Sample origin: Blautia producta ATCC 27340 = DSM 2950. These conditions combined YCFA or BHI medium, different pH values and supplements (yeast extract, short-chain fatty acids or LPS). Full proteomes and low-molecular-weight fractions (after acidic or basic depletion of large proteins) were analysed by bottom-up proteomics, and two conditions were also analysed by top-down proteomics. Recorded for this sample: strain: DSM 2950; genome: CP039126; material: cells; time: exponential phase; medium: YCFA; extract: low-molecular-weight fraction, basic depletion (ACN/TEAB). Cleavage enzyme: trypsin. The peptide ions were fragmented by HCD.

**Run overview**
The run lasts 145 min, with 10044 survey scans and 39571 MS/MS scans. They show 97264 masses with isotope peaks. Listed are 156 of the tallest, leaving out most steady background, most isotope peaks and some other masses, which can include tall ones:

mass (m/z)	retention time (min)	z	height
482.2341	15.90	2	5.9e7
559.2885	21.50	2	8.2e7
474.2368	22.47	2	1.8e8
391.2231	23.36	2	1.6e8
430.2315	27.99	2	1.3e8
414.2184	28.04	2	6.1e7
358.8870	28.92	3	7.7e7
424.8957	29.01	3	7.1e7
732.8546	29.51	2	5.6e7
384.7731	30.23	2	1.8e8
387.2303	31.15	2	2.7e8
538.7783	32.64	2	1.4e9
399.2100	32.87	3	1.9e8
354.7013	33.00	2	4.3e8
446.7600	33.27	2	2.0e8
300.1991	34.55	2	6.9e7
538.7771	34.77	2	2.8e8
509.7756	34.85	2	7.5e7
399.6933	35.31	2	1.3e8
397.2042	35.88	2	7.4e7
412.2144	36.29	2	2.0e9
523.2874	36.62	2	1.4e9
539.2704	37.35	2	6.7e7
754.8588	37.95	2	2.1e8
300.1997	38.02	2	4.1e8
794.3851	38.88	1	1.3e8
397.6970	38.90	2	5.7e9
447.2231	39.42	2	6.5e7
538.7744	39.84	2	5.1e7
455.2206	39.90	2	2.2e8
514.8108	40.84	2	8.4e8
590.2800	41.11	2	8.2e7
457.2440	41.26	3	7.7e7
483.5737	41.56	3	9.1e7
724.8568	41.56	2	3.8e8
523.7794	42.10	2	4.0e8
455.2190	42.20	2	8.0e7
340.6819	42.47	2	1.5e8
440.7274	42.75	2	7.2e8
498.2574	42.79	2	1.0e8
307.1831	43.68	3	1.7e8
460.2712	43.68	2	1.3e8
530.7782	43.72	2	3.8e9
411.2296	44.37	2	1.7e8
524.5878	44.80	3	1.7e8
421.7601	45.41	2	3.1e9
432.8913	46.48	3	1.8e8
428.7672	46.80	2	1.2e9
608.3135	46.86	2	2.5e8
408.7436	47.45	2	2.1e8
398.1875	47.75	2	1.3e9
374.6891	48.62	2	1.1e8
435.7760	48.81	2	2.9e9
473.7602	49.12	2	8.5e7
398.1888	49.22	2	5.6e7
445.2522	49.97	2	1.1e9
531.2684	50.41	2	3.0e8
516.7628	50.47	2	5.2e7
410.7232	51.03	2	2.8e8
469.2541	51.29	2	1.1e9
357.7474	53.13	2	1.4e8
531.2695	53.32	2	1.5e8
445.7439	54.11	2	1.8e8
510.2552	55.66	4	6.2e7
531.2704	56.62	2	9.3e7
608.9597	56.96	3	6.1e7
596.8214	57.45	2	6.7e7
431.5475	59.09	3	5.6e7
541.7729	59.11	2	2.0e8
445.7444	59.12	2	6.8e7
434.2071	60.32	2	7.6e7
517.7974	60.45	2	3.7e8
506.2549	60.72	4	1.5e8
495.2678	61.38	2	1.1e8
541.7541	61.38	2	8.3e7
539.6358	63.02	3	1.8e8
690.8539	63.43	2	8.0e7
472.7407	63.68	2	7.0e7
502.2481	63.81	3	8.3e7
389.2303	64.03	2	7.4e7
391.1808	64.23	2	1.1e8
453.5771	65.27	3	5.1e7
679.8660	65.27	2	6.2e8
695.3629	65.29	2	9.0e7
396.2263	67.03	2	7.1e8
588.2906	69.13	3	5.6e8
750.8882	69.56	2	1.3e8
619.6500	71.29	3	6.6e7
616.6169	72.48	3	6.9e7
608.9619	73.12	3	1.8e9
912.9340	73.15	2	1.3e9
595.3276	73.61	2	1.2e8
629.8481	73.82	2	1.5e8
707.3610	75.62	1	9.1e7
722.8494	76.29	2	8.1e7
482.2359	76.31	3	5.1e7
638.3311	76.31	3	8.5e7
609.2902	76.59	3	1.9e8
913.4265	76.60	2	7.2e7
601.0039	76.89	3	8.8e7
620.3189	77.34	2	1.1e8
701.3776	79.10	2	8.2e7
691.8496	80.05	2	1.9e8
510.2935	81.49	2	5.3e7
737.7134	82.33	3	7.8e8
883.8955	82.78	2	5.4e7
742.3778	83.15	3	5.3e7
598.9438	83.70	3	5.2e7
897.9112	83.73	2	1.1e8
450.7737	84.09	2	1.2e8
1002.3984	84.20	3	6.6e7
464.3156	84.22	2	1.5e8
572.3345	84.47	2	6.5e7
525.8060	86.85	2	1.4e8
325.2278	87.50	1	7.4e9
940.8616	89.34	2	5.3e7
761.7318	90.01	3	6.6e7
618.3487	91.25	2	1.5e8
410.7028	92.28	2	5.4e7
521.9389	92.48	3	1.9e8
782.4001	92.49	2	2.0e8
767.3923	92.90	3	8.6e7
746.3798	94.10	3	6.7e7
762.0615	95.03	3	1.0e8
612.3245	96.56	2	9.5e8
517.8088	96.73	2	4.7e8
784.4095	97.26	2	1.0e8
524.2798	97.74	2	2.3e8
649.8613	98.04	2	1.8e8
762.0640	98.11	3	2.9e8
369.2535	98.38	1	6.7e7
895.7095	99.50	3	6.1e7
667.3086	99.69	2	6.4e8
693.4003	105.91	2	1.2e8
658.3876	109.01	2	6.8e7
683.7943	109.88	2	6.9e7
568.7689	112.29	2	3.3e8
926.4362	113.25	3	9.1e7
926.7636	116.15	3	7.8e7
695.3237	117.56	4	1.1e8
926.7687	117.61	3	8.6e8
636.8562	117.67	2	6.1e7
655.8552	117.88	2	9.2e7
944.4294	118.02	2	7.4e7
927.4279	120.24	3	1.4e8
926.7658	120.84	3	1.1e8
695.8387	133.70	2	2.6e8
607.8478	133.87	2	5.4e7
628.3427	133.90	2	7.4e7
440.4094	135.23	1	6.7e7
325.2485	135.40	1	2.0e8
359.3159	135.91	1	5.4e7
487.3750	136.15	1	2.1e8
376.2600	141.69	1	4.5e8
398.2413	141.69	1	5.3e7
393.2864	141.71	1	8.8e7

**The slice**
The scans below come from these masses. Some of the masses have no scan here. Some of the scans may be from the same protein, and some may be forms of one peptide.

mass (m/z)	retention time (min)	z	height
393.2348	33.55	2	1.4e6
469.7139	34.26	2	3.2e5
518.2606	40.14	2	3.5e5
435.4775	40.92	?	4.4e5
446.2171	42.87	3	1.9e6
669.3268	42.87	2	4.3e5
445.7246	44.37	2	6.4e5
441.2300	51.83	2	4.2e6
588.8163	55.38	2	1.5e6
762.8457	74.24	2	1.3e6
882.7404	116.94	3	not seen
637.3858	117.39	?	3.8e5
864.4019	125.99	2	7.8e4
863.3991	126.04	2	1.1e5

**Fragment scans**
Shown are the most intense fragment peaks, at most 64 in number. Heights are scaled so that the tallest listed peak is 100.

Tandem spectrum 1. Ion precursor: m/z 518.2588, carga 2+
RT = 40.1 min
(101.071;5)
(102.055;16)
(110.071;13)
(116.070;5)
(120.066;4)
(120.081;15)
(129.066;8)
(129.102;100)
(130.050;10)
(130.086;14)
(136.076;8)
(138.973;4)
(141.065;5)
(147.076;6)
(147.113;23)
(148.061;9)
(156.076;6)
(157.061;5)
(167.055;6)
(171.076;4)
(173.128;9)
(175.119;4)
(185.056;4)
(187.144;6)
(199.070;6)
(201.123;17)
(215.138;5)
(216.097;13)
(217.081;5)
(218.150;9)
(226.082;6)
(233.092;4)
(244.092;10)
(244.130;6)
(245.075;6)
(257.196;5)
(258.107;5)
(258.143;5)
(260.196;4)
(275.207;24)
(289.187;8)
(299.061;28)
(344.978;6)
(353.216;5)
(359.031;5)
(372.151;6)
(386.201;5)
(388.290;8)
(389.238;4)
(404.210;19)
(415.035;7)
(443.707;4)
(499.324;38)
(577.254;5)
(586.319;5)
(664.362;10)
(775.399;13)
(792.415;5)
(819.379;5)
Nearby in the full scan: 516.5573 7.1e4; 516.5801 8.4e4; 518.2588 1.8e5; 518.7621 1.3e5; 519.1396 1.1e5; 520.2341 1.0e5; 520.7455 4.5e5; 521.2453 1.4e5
Putative IDs:
1) ENQQEFIK 45%
2) something else 55%
From: MobA/MobL family protein (GXM18_11480, A0ABX6J7J9), if the peptide is right
Interpreted peaks:
(101.071;5) imm(Q)
(102.055;16) a1
(110.071;13) ?
(116.070;5) ?
(120.066;4) ?
(120.081;15) imm(F)
(129.066;8) ?
(129.102;100) y1-H2O
(130.050;10) ?
(130.086;14) y1-NH3
(136.076;8) ?
(138.973;4) ?
(141.065;5) ?
(147.076;6) ?
(147.113;23) y1
(148.061;9) ?
(156.076;6) ?
(157.061;5) ?
(167.055;6) ?
(171.076;4) ?
(173.128;9) ?
(175.119;4) ?
(185.056;4) ?
(187.144;6) ?
(199.070;6) ?
(201.123;17) ?
(215.138;5) ?
(216.097;13) a2
(217.081;5) ?
(218.150;9) ?
(226.082;6) b2-H2O
(233.092;4) ?
(244.092;10) b2
(244.130;6) ?
(245.075;6) ?
(257.196;5) ?
(258.107;5) ?
(258.143;5) ?
(260.196;4) y2
(275.207;24) ?
(289.187;8) ?
(299.061;28) ?
(344.978;6) ?
(353.216;5) ?
(359.031;5) ?
(372.151;6) b3
(386.201;5) ?
(388.290;8) ?
(389.238;4) ?
(404.210;19) ?
(415.035;7) ?
(443.707;4) ?
(499.324;38) ?
(577.254;5) ?
(586.319;5) ?
(664.362;10) y5
(775.399;13) y6-NH3
(792.415;5) y6
(819.379;5) ?

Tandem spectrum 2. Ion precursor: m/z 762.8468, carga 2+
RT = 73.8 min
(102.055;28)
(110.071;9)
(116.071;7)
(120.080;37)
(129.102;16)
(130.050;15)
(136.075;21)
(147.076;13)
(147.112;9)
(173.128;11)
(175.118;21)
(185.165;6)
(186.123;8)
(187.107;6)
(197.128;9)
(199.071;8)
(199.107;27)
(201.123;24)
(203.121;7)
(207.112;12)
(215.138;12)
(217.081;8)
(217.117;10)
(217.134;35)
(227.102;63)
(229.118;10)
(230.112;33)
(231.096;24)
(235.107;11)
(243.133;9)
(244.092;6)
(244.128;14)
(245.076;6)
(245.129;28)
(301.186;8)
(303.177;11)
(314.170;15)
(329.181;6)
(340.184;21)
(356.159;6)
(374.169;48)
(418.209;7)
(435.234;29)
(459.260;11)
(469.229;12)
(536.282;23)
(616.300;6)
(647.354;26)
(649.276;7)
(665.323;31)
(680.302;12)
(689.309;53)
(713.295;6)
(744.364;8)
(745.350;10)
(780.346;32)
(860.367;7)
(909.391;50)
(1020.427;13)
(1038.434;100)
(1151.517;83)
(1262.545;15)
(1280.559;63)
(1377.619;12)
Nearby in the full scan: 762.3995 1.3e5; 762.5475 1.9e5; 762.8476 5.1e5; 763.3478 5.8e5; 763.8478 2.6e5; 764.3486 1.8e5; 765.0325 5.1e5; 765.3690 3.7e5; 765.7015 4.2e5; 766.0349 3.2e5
Putative IDs:
1) FPEIEEDETPYR 99%
From: D-lyxose ketol-isomerase (GXM18_00375, A0ABX6J5R5)
Interpreted peaks:
(102.055;28) imm(E)
(110.071;9) ?
(116.071;7) ?
(120.080;37) imm(F)
(129.102;16) ?
(130.050;15) ?
(136.075;21) imm(Y)
(147.076;13) ?
(147.112;9) ?
(173.128;11) ?
(175.118;21) y1
(185.165;6) ?
(186.123;8) ?
(187.107;6) ?
(197.128;9) ?
(199.071;8) ?
(199.107;27) internal TP
(201.123;24) ?
(203.121;7) ?
(207.112;12) ?
(215.138;12) internal EI-CO
(217.081;8) internal ED-CO
(217.117;10) ?
(217.134;35) a2
(227.102;63) internal PE
(229.118;10) ?
(230.112;33) ?
(231.096;24) internal ET
(235.107;11) ?
(243.133;9) internal EI
(244.092;6) ?
(244.128;14) ?
(245.076;6) internal ED
(245.129;28) b2
(301.186;8) ?
(303.177;11) ?
(314.170;15) ?
(329.181;6) ?
(340.184;21) internal PEI
(356.159;6) b3-H2O
(374.169;48) b3
(418.209;7) y3-NH3
(435.234;29) y3
(459.260;11) ?
(469.229;12) internal PEIE
(536.282;23) y4
(616.300;6) b5
(647.354;26) ?
(649.276;7) ?
(665.323;31) y5
(680.302;12) y11-H2O^2
(689.309;53) y11^2
(713.295;6) internal PEIEED
(744.364;8) ?
(745.350;10) ?
(780.346;32) y6
(860.367;7) b7
(909.391;50) y7
(1020.427;13) y8-H2O
(1038.434;100) y8
(1151.517;83) y9
(1262.545;15) y10-H2O
(1280.559;63) y10
(1377.619;12) y11

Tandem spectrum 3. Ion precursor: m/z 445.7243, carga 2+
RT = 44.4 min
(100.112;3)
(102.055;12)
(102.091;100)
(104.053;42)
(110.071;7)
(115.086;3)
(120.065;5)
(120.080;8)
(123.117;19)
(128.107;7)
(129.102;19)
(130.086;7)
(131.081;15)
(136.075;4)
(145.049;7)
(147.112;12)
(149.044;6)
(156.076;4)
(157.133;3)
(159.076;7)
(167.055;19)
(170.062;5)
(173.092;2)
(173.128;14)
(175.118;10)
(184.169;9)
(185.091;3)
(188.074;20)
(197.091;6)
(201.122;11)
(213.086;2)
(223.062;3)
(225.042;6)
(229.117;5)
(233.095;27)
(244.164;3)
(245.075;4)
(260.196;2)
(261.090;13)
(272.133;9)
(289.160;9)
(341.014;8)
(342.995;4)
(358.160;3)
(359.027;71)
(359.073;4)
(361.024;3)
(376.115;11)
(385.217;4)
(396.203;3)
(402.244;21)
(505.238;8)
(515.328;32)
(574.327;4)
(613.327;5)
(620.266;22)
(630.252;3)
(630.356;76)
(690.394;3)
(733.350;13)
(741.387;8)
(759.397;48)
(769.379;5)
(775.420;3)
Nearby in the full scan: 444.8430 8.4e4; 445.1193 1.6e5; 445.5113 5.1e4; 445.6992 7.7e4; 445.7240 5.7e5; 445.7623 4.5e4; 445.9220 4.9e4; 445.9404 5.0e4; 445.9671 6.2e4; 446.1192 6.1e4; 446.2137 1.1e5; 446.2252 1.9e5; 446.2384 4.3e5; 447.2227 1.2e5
Putative IDs:
1) MEDIINR 99%
From: D-lyxose ketol-isomerase (GXM18_00375, A0ABX6J5R5)
Interpreted peaks:
(100.112;3) ?
(102.055;12) imm(E)
(102.091;100) ?
(104.053;42) imm(M)
(110.071;7) ?
(115.086;3) ?
(120.065;5) ?
(120.080;8) ?
(123.117;19) ?
(128.107;7) ?
(129.102;19) ?
(130.086;7) ?
(131.081;15) ?
(136.075;4) ?
(145.049;7) ?
(147.112;12) ?
(149.044;6) ?
(156.076;4) ?
(157.133;3) ?
(159.076;7) ?
(167.055;19) ?
(170.062;5) ?
(173.092;2) ?
(173.128;14) ?
(175.118;10) y1
(184.169;9) ?
(185.091;3) ?
(188.074;20) ?
(197.091;6) ?
(201.122;11) ?
(213.086;2) ?
(223.062;3) ?
(225.042;6) ?
(229.117;5) ?
(233.095;27) a2
(244.164;3) ?
(245.075;4) ?
(260.196;2) ?
(261.090;13) b2
(272.133;9) y2-NH3
(289.160;9) y2
(341.014;8) ?
(342.995;4) ?
(358.160;3) internal EDI
(359.027;71) ?
(359.073;4) ?
(361.024;3) ?
(376.115;11) b3
(385.217;4) y3-NH3
(396.203;3) ?
(402.244;21) y3
(505.238;8) ?
(515.328;32) y4
(574.327;4) ?
(613.327;5) y5-NH3
(620.266;22) ?
(630.252;3) ?
(630.356;76) y5
(690.394;3) ?
(733.350;13) ?
(741.387;8) y6-H2O
(759.397;48) y6
(769.379;5) ?
(775.420;3) ?

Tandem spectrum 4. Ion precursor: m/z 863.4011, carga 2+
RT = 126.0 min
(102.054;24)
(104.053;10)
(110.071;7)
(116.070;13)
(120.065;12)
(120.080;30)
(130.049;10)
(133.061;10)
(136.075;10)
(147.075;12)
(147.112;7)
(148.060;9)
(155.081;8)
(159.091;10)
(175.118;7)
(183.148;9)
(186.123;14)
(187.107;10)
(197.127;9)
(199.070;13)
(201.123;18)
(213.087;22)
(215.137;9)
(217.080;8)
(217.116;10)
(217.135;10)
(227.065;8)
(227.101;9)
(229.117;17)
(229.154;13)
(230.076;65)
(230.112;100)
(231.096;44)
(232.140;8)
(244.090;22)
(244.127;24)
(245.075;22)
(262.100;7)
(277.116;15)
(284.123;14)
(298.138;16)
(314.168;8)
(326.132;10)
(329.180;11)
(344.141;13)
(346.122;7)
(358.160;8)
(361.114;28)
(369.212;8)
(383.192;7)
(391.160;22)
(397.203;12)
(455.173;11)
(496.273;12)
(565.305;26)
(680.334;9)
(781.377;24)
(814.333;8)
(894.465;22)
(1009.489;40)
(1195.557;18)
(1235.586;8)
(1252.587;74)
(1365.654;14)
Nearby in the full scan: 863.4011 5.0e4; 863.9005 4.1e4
Putative IDs:
1) DNMLGWDITDYGLGR 99%
From: D-lyxose ketol-isomerase (GXM18_00375, A0ABX6J5R5)
Interpreted peaks:
(102.054;24) ?
(104.053;10) imm(M)
(110.071;7) ?
(116.070;13) ?
(120.065;12) ?
(120.080;30) ?
(130.049;10) ?
(133.061;10) ?
(136.075;10) imm(Y)
(147.075;12) ?
(147.112;7) ?
(148.060;9) ?
(155.081;8) ?
(159.091;10) imm(W)
(175.118;7) y1
(183.148;9) ?
(186.123;14) ?
(187.107;10) ?
(197.127;9) ?
(199.070;13) ?
(201.123;18) ?
(213.087;22) ?
(215.137;9) ?
(217.080;8) ?
(217.116;10) ?
(217.135;10) ?
(227.065;8) ?
(227.101;9) ?
(229.117;17) ?
(229.154;13) ?
(230.076;65) b2
(230.112;100) ?
(231.096;44) ?
(232.140;8) y2
(244.090;22) ?
(244.127;24) ?
(245.075;22) ?
(262.100;7) ?
(277.116;15) ?
(284.123;14) ?
(298.138;16) ?
(314.168;8) ?
(326.132;10) ?
(329.180;11) ?
(344.141;13) ?
(346.122;7) ?
(358.160;8) ?
(361.114;28) b3
(369.212;8) ?
(383.192;7) ?
(391.160;22) ?
(397.203;12) ?
(455.173;11) ?
(496.273;12) ?
(565.305;26) y5
(680.334;9) y6
(781.377;24) y7
(814.333;8) ?
(894.465;22) y8
(1009.489;40) y9
(1195.557;18) y10
(1235.586;8) ?
(1252.587;74) y11
(1365.654;14) y12

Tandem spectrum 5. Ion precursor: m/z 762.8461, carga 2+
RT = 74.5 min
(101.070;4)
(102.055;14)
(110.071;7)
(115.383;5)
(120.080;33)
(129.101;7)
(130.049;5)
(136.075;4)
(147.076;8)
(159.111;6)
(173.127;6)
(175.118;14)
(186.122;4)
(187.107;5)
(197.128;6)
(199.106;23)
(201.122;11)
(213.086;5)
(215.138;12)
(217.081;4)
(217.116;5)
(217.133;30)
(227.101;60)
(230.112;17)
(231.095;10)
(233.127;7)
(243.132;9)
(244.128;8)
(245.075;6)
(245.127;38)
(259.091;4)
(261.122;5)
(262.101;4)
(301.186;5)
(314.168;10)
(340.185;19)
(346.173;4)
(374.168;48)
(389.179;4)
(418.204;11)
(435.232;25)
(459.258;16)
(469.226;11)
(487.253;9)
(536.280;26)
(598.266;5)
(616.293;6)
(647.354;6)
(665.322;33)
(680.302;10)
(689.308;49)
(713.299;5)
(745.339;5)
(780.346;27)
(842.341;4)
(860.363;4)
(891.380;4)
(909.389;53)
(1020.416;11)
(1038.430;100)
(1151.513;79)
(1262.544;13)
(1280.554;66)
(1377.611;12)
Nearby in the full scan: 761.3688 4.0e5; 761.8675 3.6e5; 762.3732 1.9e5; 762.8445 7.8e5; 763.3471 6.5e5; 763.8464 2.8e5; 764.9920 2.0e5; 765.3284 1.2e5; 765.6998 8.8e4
The same precursor as scan 2. The peaks in common include that scan's y5, y6, y7, y8, y9, y10, y11 and y11^2.
Putative IDs:
1) FPEIEEDETPYR 99%
From: D-lyxose ketol-isomerase (GXM18_00375, A0ABX6J5R5)
Interpreted peaks:
(101.070;4) ?
(102.055;14) imm(E)
(110.071;7) ?
(115.383;5) ?
(120.080;33) imm(F)
(129.101;7) ?
(130.049;5) ?
(136.075;4) imm(Y)
(147.076;8) ?
(159.111;6) ?
(173.127;6) ?
(175.118;14) y1
(186.122;4) ?
(187.107;5) ?
(197.128;6) ?
(199.106;23) internal TP
(201.122;11) ?
(213.086;5) internal ET-H2O
(215.138;12) internal EI-CO
(217.081;4) internal ED-CO
(217.116;5) ?
(217.133;30) a2
(227.101;60) internal PE
(230.112;17) ?
(231.095;10) internal ET
(233.127;7) internal PY-CO
(243.132;9) internal EI
(244.128;8) ?
(245.075;6) internal ED
(245.127;38) b2
(259.091;4) internal EE
(261.122;5) internal PY
(262.101;4) ?
(301.186;5) ?
(314.168;10) ?
(340.185;19) internal PEI
(346.173;4) a3
(374.168;48) b3
(389.179;4) ?
(418.204;11) y3-NH3
(435.232;25) y3
(459.258;16) a4
(469.226;11) internal PEIE
(487.253;9) b4
(536.280;26) y4
(598.266;5) internal PEIEE
(616.293;6) b5
(647.354;6) ?
(665.322;33) y5
(680.302;10) y11-H2O^2
(689.308;49) y11^2
(713.299;5) internal PEIEED
(745.339;5) b6
(780.346;27) y6
(842.341;4) ?
(860.363;4) b7
(891.380;4) y7-H2O
(909.389;53) y7
(1020.416;11) y8-H2O
(1038.430;100) y8
(1151.513;79) y9
(1262.544;13) y10-H2O
(1280.554;66) y10
(1377.611;12) y11

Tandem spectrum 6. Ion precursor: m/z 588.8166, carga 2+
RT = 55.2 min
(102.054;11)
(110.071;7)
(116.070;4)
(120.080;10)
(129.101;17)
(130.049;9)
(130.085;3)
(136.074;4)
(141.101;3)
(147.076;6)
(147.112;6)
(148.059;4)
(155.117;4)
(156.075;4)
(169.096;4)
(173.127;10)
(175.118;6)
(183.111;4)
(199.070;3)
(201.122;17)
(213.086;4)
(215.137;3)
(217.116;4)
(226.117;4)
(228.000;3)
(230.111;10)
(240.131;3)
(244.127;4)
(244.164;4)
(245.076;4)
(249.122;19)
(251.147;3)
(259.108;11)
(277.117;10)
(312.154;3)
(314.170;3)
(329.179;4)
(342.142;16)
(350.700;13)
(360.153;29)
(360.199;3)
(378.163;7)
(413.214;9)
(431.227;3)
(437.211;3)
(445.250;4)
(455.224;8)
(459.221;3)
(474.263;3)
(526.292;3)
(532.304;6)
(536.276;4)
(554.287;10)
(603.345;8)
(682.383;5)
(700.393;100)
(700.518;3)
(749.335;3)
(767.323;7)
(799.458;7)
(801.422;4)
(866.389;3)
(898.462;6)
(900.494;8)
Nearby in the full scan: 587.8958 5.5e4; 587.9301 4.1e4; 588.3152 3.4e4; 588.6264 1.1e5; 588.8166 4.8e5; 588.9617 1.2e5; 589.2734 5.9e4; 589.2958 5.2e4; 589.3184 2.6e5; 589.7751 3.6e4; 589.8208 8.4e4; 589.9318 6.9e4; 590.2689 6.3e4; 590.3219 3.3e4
Putative IDs:
1) EFTVPAGTQVK 99%
From: D-lyxose ketol-isomerase (GXM18_00375, A0ABX6J5R5)
Interpreted peaks:
(102.054;11) a1
(110.071;7) ?
(116.070;4) ?
(120.080;10) imm(F)
(129.101;17) y1-H2O
(130.049;9) ?
(130.085;3) y1-NH3
(136.074;4) ?
(141.101;3) internal PA-CO
(147.076;6) ?
(147.112;6) y1
(148.059;4) ?
(155.117;4) ?
(156.075;4) ?
(169.096;4) internal PA
(173.127;10) internal TV-CO
(175.118;6) ?
(183.111;4) internal TV-H2O
(199.070;3) ?
(201.122;17) internal TV
(213.086;4) ?
(215.137;3) ?
(217.116;4) ?
(226.117;4) internal PAG
(228.000;3) ?
(230.111;10) internal TQ
(240.131;3) ?
(244.127;4) ?
(244.164;4) ?
(245.076;4) ?
(249.122;19) a2
(251.147;3) ?
(259.108;11) b2-H2O
(277.117;10) b2
(312.154;3) ?
(314.170;3) ?
(329.179;4) internal TQV
(342.142;16) ?
(350.700;13) y7^2
(360.153;29) b3-H2O
(360.199;3) ?
(378.163;7) b3
(413.214;9) ?
(431.227;3) ?
(437.211;3) ?
(445.250;4) ?
(455.224;8) internal PAGTQ
(459.221;3) b4-H2O
(474.263;3) ?
(526.292;3) ?
(532.304;6) y5
(536.276;4) ?
(554.287;10) internal PAGTQV
(603.345;8) y6
(682.383;5) y7-H2O
(700.393;100) y7
(700.518;3) ?
(749.335;3) ?
(767.323;7) ?
(799.458;7) y8
(801.422;4) ?
(866.389;3) ?
(898.462;6) ?
(900.494;8) ?

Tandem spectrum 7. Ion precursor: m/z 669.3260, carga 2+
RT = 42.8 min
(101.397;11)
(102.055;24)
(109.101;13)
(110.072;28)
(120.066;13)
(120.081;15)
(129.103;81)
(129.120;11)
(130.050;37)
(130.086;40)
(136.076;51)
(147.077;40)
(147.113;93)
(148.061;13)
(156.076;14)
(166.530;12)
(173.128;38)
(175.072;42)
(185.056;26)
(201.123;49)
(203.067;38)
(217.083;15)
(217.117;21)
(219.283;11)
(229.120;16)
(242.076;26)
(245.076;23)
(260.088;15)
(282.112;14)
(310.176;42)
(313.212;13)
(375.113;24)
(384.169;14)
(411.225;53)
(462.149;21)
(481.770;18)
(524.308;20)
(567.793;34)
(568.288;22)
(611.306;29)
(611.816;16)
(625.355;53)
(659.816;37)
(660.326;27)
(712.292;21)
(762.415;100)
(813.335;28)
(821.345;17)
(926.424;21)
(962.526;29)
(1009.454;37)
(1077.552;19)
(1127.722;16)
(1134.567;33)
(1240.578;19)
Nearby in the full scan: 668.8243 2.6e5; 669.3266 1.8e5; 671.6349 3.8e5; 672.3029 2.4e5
Putative IDs:
1) DSGDSIHTITYK picked at isotope +1 99%
From: Uncharacterized protein (PMF13cell1_03784, A0A4V0Z7W5)
Interpreted peaks:
(101.397;11) ?
(102.055;24) ?
(109.101;13) ?
(110.072;28) imm(H)
(120.066;13) ?
(120.081;15) ?
(129.103;81) y1-H2O
(129.120;11) ?
(130.050;37) ?
(130.086;40) y1-NH3
(136.076;51) imm(Y)
(147.077;40) ?
(147.113;93) y1
(148.061;13) ?
(156.076;14) ?
(166.530;12) ?
(173.128;38) internal SI-CO
(175.072;42) a2
(185.056;26) b2-H2O
(201.123;49) internal SI
(203.067;38) b2
(217.083;15) ?
(217.117;21) ?
(219.283;11) ?
(229.120;16) ?
(242.076;26) b3-H2O
(245.076;23) ?
(260.088;15) b3
(282.112;14) ?
(310.176;42) y2
(313.212;13) ?
(375.113;24) b4
(384.169;14) ?
(411.225;53) y3
(462.149;21) b5
(481.770;18) y8^2
(524.308;20) y4
(567.793;34) y10^2
(568.288;22) ?
(611.306;29) y11^2
(611.816;16) ?
(625.355;53) y5
(659.816;37) parent-H2O^2
(660.326;27) ?
(712.292;21) b7
(762.415;100) y6
(813.335;28) b8
(821.345;17) ?
(926.424;21) b9
(962.526;29) y8
(1009.454;37) b10-H2O
(1077.552;19) y9
(1127.722;16) ?
(1134.567;33) y10
(1240.578;19) ?

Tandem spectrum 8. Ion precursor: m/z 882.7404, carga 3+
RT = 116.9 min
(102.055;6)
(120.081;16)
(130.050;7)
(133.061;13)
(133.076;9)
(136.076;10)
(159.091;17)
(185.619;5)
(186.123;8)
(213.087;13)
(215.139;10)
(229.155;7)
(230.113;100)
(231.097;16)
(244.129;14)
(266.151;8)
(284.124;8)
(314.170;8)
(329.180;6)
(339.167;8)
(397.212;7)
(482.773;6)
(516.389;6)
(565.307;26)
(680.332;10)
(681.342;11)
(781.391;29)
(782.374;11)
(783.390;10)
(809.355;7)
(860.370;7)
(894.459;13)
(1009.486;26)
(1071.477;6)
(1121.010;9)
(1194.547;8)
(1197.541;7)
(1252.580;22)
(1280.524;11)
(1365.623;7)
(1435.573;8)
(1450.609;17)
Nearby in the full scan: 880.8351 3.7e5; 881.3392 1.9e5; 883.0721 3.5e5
Putative IDs:
1) GGEYDEIRDNMLGWDITDYGLGR picked at isotope +1 90%
From: D-lyxose ketol-isomerase (GXM18_00375, A0ABX6J5R5)
Interpreted peaks:
(102.055;6) imm(E)
(120.081;16) ?
(130.050;7) ?
(133.061;13) ?
(133.076;9) ?
(136.076;10) imm(Y)
(159.091;17) imm(W)
(185.619;5) ?
(186.123;8) ?
(213.087;13) ?
(215.139;10) ?
(229.155;7) ?
(230.113;100) ?
(231.097;16) ?
(244.129;14) ?
(266.151;8) ?
(284.124;8) ?
(314.170;8) ?
(329.180;6) ?
(339.167;8) ?
(397.212;7) ?
(482.773;6) ?
(516.389;6) ?
(565.307;26) y5
(680.332;10) y6
(681.342;11) ?
(781.391;29) y7
(782.374;11) ?
(783.390;10) ?
(809.355;7) ?
(860.370;7) ?
(894.459;13) y8
(1009.486;26) y9
(1071.477;6) ?
(1121.010;9) ?
(1194.547;8) ?
(1197.541;7) ?
(1252.580;22) y11
(1280.524;11) b11
(1365.623;7) ?
(1435.573;8) ?
(1450.609;17) b13

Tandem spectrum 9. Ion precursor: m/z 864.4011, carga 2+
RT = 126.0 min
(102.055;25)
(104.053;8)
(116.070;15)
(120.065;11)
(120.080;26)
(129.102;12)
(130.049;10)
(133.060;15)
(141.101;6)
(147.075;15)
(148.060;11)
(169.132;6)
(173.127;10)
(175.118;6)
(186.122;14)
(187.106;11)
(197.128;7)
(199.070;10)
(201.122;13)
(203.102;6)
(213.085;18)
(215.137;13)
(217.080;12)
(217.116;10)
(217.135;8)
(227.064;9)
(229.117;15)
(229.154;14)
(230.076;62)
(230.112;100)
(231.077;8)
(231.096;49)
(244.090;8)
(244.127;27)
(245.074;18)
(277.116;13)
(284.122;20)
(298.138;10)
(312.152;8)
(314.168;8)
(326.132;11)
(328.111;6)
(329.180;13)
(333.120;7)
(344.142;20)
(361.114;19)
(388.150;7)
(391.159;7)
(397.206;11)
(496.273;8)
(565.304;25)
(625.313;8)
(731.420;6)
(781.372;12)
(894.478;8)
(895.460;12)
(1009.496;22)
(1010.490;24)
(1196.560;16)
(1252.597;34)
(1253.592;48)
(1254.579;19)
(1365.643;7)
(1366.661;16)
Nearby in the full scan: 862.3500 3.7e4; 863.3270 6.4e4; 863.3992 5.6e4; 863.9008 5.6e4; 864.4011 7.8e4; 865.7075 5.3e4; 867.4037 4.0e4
Putative IDs:
1) DNMLGWDITDYGLGR picked at isotope +2 99%
From: D-lyxose ketol-isomerase (GXM18_00375, A0ABX6J5R5)
Interpreted peaks:
(102.055;25) ?
(104.053;8) imm(M)
(116.070;15) ?
(120.065;11) ?
(120.080;26) ?
(129.102;12) ?
(130.049;10) ?
(133.060;15) ?
(141.101;6) ?
(147.075;15) ?
(148.060;11) ?
(169.132;6) ?
(173.127;10) ?
(175.118;6) y1
(186.122;14) ?
(187.106;11) ?
(197.128;7) ?
(199.070;10) ?
(201.122;13) ?
(203.102;6) ?
(213.085;18) ?
(215.137;13) ?
(217.080;12) ?
(217.116;10) ?
(217.135;8) ?
(227.064;9) ?
(229.117;15) ?
(229.154;14) ?
(230.076;62) b2
(230.112;100) ?
(231.077;8) ?
(231.096;49) ?
(244.090;8) ?
(244.127;27) ?
(245.074;18) ?
(277.116;13) ?
(284.122;20) ?
(298.138;10) ?
(312.152;8) ?
(314.168;8) ?
(326.132;11) ?
(328.111;6) ?
(329.180;13) ?
(333.120;7) a3
(344.142;20) ?
(361.114;19) b3
(388.150;7) ?
(391.159;7) ?
(397.206;11) ?
(496.273;8) ?
(565.304;25) y5
(625.313;8) ?
(731.420;6) ?
(781.372;12) y7
(894.478;8) y8
(895.460;12) ?
(1009.496;22) y9
(1010.490;24) y9 13C
(1196.560;16) ?
(1252.597;34) y11
(1253.592;48) y11 13C
(1254.579;19) ?
(1365.643;7) ?
(1366.661;16) ?

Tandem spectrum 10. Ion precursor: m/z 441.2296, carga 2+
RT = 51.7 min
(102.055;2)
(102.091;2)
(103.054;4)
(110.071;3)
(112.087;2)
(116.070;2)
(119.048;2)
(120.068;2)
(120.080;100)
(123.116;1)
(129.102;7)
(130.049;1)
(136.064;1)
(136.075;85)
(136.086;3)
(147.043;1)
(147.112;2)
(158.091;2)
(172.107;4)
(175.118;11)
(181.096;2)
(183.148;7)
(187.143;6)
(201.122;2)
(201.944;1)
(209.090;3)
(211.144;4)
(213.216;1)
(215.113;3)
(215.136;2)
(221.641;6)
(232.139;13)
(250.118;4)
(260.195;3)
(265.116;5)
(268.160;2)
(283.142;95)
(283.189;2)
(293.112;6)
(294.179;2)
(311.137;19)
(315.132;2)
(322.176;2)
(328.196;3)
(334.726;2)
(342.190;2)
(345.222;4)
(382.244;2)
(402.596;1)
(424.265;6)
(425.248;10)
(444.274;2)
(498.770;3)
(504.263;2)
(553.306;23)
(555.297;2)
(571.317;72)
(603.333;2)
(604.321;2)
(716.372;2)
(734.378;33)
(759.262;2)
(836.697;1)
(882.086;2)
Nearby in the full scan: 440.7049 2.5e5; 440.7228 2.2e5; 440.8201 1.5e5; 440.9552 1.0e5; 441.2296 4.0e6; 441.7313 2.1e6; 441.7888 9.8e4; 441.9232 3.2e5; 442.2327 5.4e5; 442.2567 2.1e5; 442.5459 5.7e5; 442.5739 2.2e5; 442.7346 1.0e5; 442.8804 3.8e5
Putative IDs:
1) FYEPIGR 99%
From: D-lyxose ketol-isomerase (GXM18_00375, A0ABX6J5R5)
Interpreted peaks:
(102.055;2) imm(E)
(102.091;2) ?
(103.054;4) ?
(110.071;3) ?
(112.087;2) imm(R-NH3)
(116.070;2) ?
(119.048;2) ?
(120.068;2) ?
(120.080;100) imm(F)
(123.116;1) ?
(129.102;7) ?
(130.049;1) ?
(136.064;1) ?
(136.075;85) imm(Y)
(136.086;3) ?
(147.043;1) ?
(147.112;2) ?
(158.091;2) y1-NH3
(172.107;4) ?
(175.118;11) y1
(181.096;2) ?
(183.148;7) internal PI-CO
(187.143;6) ?
(201.122;2) ?
(201.944;1) ?
(209.090;3) ?
(211.144;4) internal PI
(213.216;1) ?
(215.113;3) y2-NH3
(215.136;2) ?
(221.641;6) y4^2
(232.139;13) y2
(250.118;4) ?
(260.195;3) ?
(265.116;5) internal YE-CO
(268.160;2) ?
(283.142;95) a2
(283.189;2) ?
(293.112;6) internal YE
(294.179;2) ?
(311.137;19) b2
(315.132;2) ?
(322.176;2) ?
(328.196;3) y3-NH3
(334.726;2) ?
(342.190;2) ?
(345.222;4) y3
(382.244;2) ?
(402.596;1) ?
(424.265;6) y4-H2O
(425.248;10) y4-NH3
(444.274;2) ?
(498.770;3) ?
(504.263;2) ?
(553.306;23) y5-H2O
(555.297;2) ?
(571.317;72) y5
(603.333;2) ?
(604.321;2) ?
(716.372;2) y6-H2O
(734.378;33) y6
(759.262;2) ?
(836.697;1) ?
(882.086;2) ?

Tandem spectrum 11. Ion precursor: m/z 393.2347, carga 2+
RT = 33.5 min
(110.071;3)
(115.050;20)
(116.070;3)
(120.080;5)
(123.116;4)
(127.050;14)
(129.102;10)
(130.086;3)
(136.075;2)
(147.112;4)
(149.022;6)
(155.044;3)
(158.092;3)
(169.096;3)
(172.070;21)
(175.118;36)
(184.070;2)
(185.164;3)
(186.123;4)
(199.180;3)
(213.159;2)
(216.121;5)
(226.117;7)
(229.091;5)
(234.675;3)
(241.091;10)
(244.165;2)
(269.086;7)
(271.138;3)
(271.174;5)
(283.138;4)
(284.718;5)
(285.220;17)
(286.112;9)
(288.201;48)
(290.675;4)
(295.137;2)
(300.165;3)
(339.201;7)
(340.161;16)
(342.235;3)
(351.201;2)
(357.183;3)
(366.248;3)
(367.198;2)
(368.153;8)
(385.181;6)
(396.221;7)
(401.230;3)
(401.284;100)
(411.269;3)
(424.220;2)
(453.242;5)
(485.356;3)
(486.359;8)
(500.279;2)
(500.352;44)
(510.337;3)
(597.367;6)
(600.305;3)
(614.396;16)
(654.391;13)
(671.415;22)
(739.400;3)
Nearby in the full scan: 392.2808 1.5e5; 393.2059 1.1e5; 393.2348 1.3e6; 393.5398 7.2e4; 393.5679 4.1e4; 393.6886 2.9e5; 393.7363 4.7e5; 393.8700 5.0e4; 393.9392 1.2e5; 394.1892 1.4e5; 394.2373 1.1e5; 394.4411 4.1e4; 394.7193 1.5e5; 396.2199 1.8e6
Putative IDs:
1) GGGNVLIR 99%
From: D-lyxose ketol-isomerase (GXM18_00375, A0ABX6J5R5)
Interpreted peaks:
(110.071;3) ?
(115.050;20) b2
(116.070;3) ?
(120.080;5) ?
(123.116;4) ?
(127.050;14) ?
(129.102;10) ?
(130.086;3) ?
(136.075;2) ?
(147.112;4) ?
(149.022;6) ?
(155.044;3) ?
(158.092;3) y1-NH3
(169.096;3) ?
(172.070;21) b3
(175.118;36) y1
(184.070;2) ?
(185.164;3) internal VL-CO
(186.123;4) ?
(199.180;3) ?
(213.159;2) internal VL
(216.121;5) ?
(226.117;7) ?
(229.091;5) internal GGN
(234.675;3) ?
(241.091;10) ?
(244.165;2) ?
(269.086;7) b4-NH3
(271.138;3) internal GNV
(271.174;5) y2-NH3
(283.138;4) ?
(284.718;5) ?
(285.220;17) ?
(286.112;9) b4
(288.201;48) y2
(290.675;4) ?
(295.137;2) ?
(300.165;3) ?
(339.201;7) ?
(340.161;16) ?
(342.235;3) ?
(351.201;2) ?
(357.183;3) ?
(366.248;3) ?
(367.198;2) ?
(368.153;8) b5-NH3
(385.181;6) b5
(396.221;7) ?
(401.230;3) ?
(401.284;100) y3
(411.269;3) ?
(424.220;2) ?
(453.242;5) ?
(485.356;3) ?
(486.359;8) ?
(500.279;2) ?
(500.352;44) y4
(510.337;3) ?
(597.367;6) y5-NH3
(600.305;3) ?
(614.396;16) y5
(654.391;13) y6-NH3
(671.415;22) y6
(739.400;3) ?

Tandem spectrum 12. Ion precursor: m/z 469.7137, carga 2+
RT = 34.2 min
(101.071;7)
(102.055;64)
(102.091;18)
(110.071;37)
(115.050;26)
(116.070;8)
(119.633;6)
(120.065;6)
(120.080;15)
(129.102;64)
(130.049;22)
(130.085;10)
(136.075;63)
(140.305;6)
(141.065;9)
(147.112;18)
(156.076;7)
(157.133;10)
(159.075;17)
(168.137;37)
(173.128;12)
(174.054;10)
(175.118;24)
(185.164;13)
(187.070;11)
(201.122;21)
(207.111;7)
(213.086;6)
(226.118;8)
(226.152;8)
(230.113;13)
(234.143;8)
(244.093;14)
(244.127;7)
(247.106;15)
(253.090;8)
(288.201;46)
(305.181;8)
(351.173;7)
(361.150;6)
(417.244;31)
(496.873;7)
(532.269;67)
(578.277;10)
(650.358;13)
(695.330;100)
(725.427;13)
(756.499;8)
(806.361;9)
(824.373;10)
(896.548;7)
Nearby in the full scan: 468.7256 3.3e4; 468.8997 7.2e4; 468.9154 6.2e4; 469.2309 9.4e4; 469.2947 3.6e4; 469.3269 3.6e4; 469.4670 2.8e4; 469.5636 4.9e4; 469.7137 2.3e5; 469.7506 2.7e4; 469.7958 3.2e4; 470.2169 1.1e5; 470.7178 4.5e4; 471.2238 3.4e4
Putative IDs:
1) GGEYDEIR 99%
From: D-lyxose ketol-isomerase (GXM18_00375, A0ABX6J5R5)
Interpreted peaks:
(101.071;7) ?
(102.055;64) imm(E)
(102.091;18) ?
(110.071;37) ?
(115.050;26) b2
(116.070;8) ?
(119.633;6) ?
(120.065;6) ?
(120.080;15) ?
(129.102;64) ?
(130.049;22) ?
(130.085;10) ?
(136.075;63) imm(Y)
(140.305;6) ?
(141.065;9) ?
(147.112;18) ?
(156.076;7) ?
(157.133;10) ?
(159.075;17) internal GE-CO
(168.137;37) ?
(173.128;12) ?
(174.054;10) ?
(175.118;24) y1
(185.164;13) ?
(187.070;11) internal GE
(201.122;21) ?
(207.111;7) ?
(213.086;6) ?
(226.118;8) ?
(226.152;8) ?
(230.113;13) ?
(234.143;8) ?
(244.093;14) b3
(244.127;7) ?
(247.106;15) ?
(253.090;8) ?
(288.201;46) y2
(305.181;8) ?
(351.173;7) ?
(361.150;6) ?
(417.244;31) y3
(496.873;7) ?
(532.269;67) y4
(578.277;10) ?
(650.358;13) ?
(695.330;100) y5
(725.427;13) ?
(756.499;8) ?
(806.361;9) y6-H2O
(824.373;10) y6
(896.548;7) ?

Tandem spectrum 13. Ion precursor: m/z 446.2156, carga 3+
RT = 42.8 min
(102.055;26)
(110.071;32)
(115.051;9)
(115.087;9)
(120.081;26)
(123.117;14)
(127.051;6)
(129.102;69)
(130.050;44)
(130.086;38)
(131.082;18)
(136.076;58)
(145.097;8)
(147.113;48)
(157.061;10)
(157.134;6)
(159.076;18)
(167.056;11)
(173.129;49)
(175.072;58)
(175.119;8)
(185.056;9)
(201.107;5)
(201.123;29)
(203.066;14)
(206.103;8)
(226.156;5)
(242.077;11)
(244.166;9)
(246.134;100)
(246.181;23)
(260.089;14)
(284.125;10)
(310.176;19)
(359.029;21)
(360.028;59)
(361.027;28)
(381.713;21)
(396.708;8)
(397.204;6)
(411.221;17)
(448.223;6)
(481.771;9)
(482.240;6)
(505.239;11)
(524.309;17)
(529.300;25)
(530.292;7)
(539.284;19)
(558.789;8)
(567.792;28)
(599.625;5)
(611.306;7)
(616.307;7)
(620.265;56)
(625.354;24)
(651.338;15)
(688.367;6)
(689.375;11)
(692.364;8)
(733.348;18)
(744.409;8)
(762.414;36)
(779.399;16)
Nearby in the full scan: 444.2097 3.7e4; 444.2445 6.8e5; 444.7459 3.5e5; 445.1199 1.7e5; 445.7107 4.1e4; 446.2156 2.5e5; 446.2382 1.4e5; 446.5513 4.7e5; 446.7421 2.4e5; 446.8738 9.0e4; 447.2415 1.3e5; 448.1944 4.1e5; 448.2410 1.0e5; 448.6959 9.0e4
Putative IDs:
1) DSGDSIHTITYK 99%
From: Uncharacterized protein (PMF13cell1_03784, A0A4V0Z7W5)
Interpreted peaks:
(102.055;26) ?
(110.071;32) imm(H)
(115.051;9) ?
(115.087;9) ?
(120.081;26) ?
(123.117;14) ?
(127.051;6) ?
(129.102;69) y1-H2O
(130.050;44) ?
(130.086;38) y1-NH3
(131.082;18) ?
(136.076;58) imm(Y)
(145.097;8) ?
(147.113;48) y1
(157.061;10) ?
(157.134;6) ?
(159.076;18) ?
(167.056;11) ?
(173.129;49) ?
(175.072;58) a2
(175.119;8) ?
(185.056;9) b2-H2O
(201.107;5) ?
(201.123;29) ?
(203.066;14) b2
(206.103;8) ?
(226.156;5) ?
(242.077;11) b3-H2O
(244.166;9) ?
(246.134;100) ?
(246.181;23) ?
(260.089;14) b3
(284.125;10) ?
(310.176;19) y2
(359.029;21) ?
(360.028;59) ?
(361.027;28) ?
(381.713;21) y6^2
(396.708;8) ?
(397.204;6) ?
(411.221;17) y3
(448.223;6) ?
(481.771;9) y8^2
(482.240;6) ?
(505.239;11) b10-H2O^2
(524.309;17) y4
(529.300;25) ?
(530.292;7) ?
(539.284;19) y9^2
(558.789;8) y10-H2O^2
(567.792;28) y10^2
(599.625;5) ?
(611.306;7) y11^2
(616.307;7) ?
(620.265;56) ?
(625.354;24) y5
(651.338;15) ?
(688.367;6) ?
(689.375;11) ?
(692.364;8) ?
(733.348;18) ?
(744.409;8) y6-H2O
(762.414;36) y6
(779.399;16) ?

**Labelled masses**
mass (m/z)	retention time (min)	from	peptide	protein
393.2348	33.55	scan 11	GGGNVLIR	D-lyxose ketol-isomerase (A0ABX6J5R5)
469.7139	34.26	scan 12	GGEYDEIR	D-lyxose ketol-isomerase (A0ABX6J5R5)
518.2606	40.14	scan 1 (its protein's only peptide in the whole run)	ENQQEFIK (only a guess)	MobA/MobL family protein (A0ABX6J7J9), if the peptide is right (rests on one peptide)
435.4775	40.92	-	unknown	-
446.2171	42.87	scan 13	DSGDSIHTITYK	Uncharacterized protein (A0A4V0Z7W5)
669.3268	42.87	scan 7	DSGDSIHTITYK picked at isotope +1	Uncharacterized protein (A0A4V0Z7W5)
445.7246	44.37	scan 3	MEDIINR	D-lyxose ketol-isomerase (A0ABX6J5R5)
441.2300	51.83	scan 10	FYEPIGR	D-lyxose ketol-isomerase (A0ABX6J5R5)
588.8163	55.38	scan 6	EFTVPAGTQVK	D-lyxose ketol-isomerase (A0ABX6J5R5)
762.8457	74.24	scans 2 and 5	FPEIEEDETPYR	D-lyxose ketol-isomerase (A0ABX6J5R5)
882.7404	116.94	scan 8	GGEYDEIRDNMLGWDITDYGLGR picked at isotope +1	D-lyxose ketol-isomerase (A0ABX6J5R5)
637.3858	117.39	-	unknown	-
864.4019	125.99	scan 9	DNMLGWDITDYGLGR picked at isotope +2	D-lyxose ketol-isomerase (A0ABX6J5R5)
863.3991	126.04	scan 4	DNMLGWDITDYGLGR	D-lyxose ketol-isomerase (A0ABX6J5R5)

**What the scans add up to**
- Scans 2, 3, 4, 5, 6, 8, 9, 10, 11 and 12: 8 peptides of D-lyxose ketol-isomerase (GXM18_00375, A0ABX6J5R5). These scans cover residues 39-61, 108-122, 145-155 and 198-216 of its 226 residues.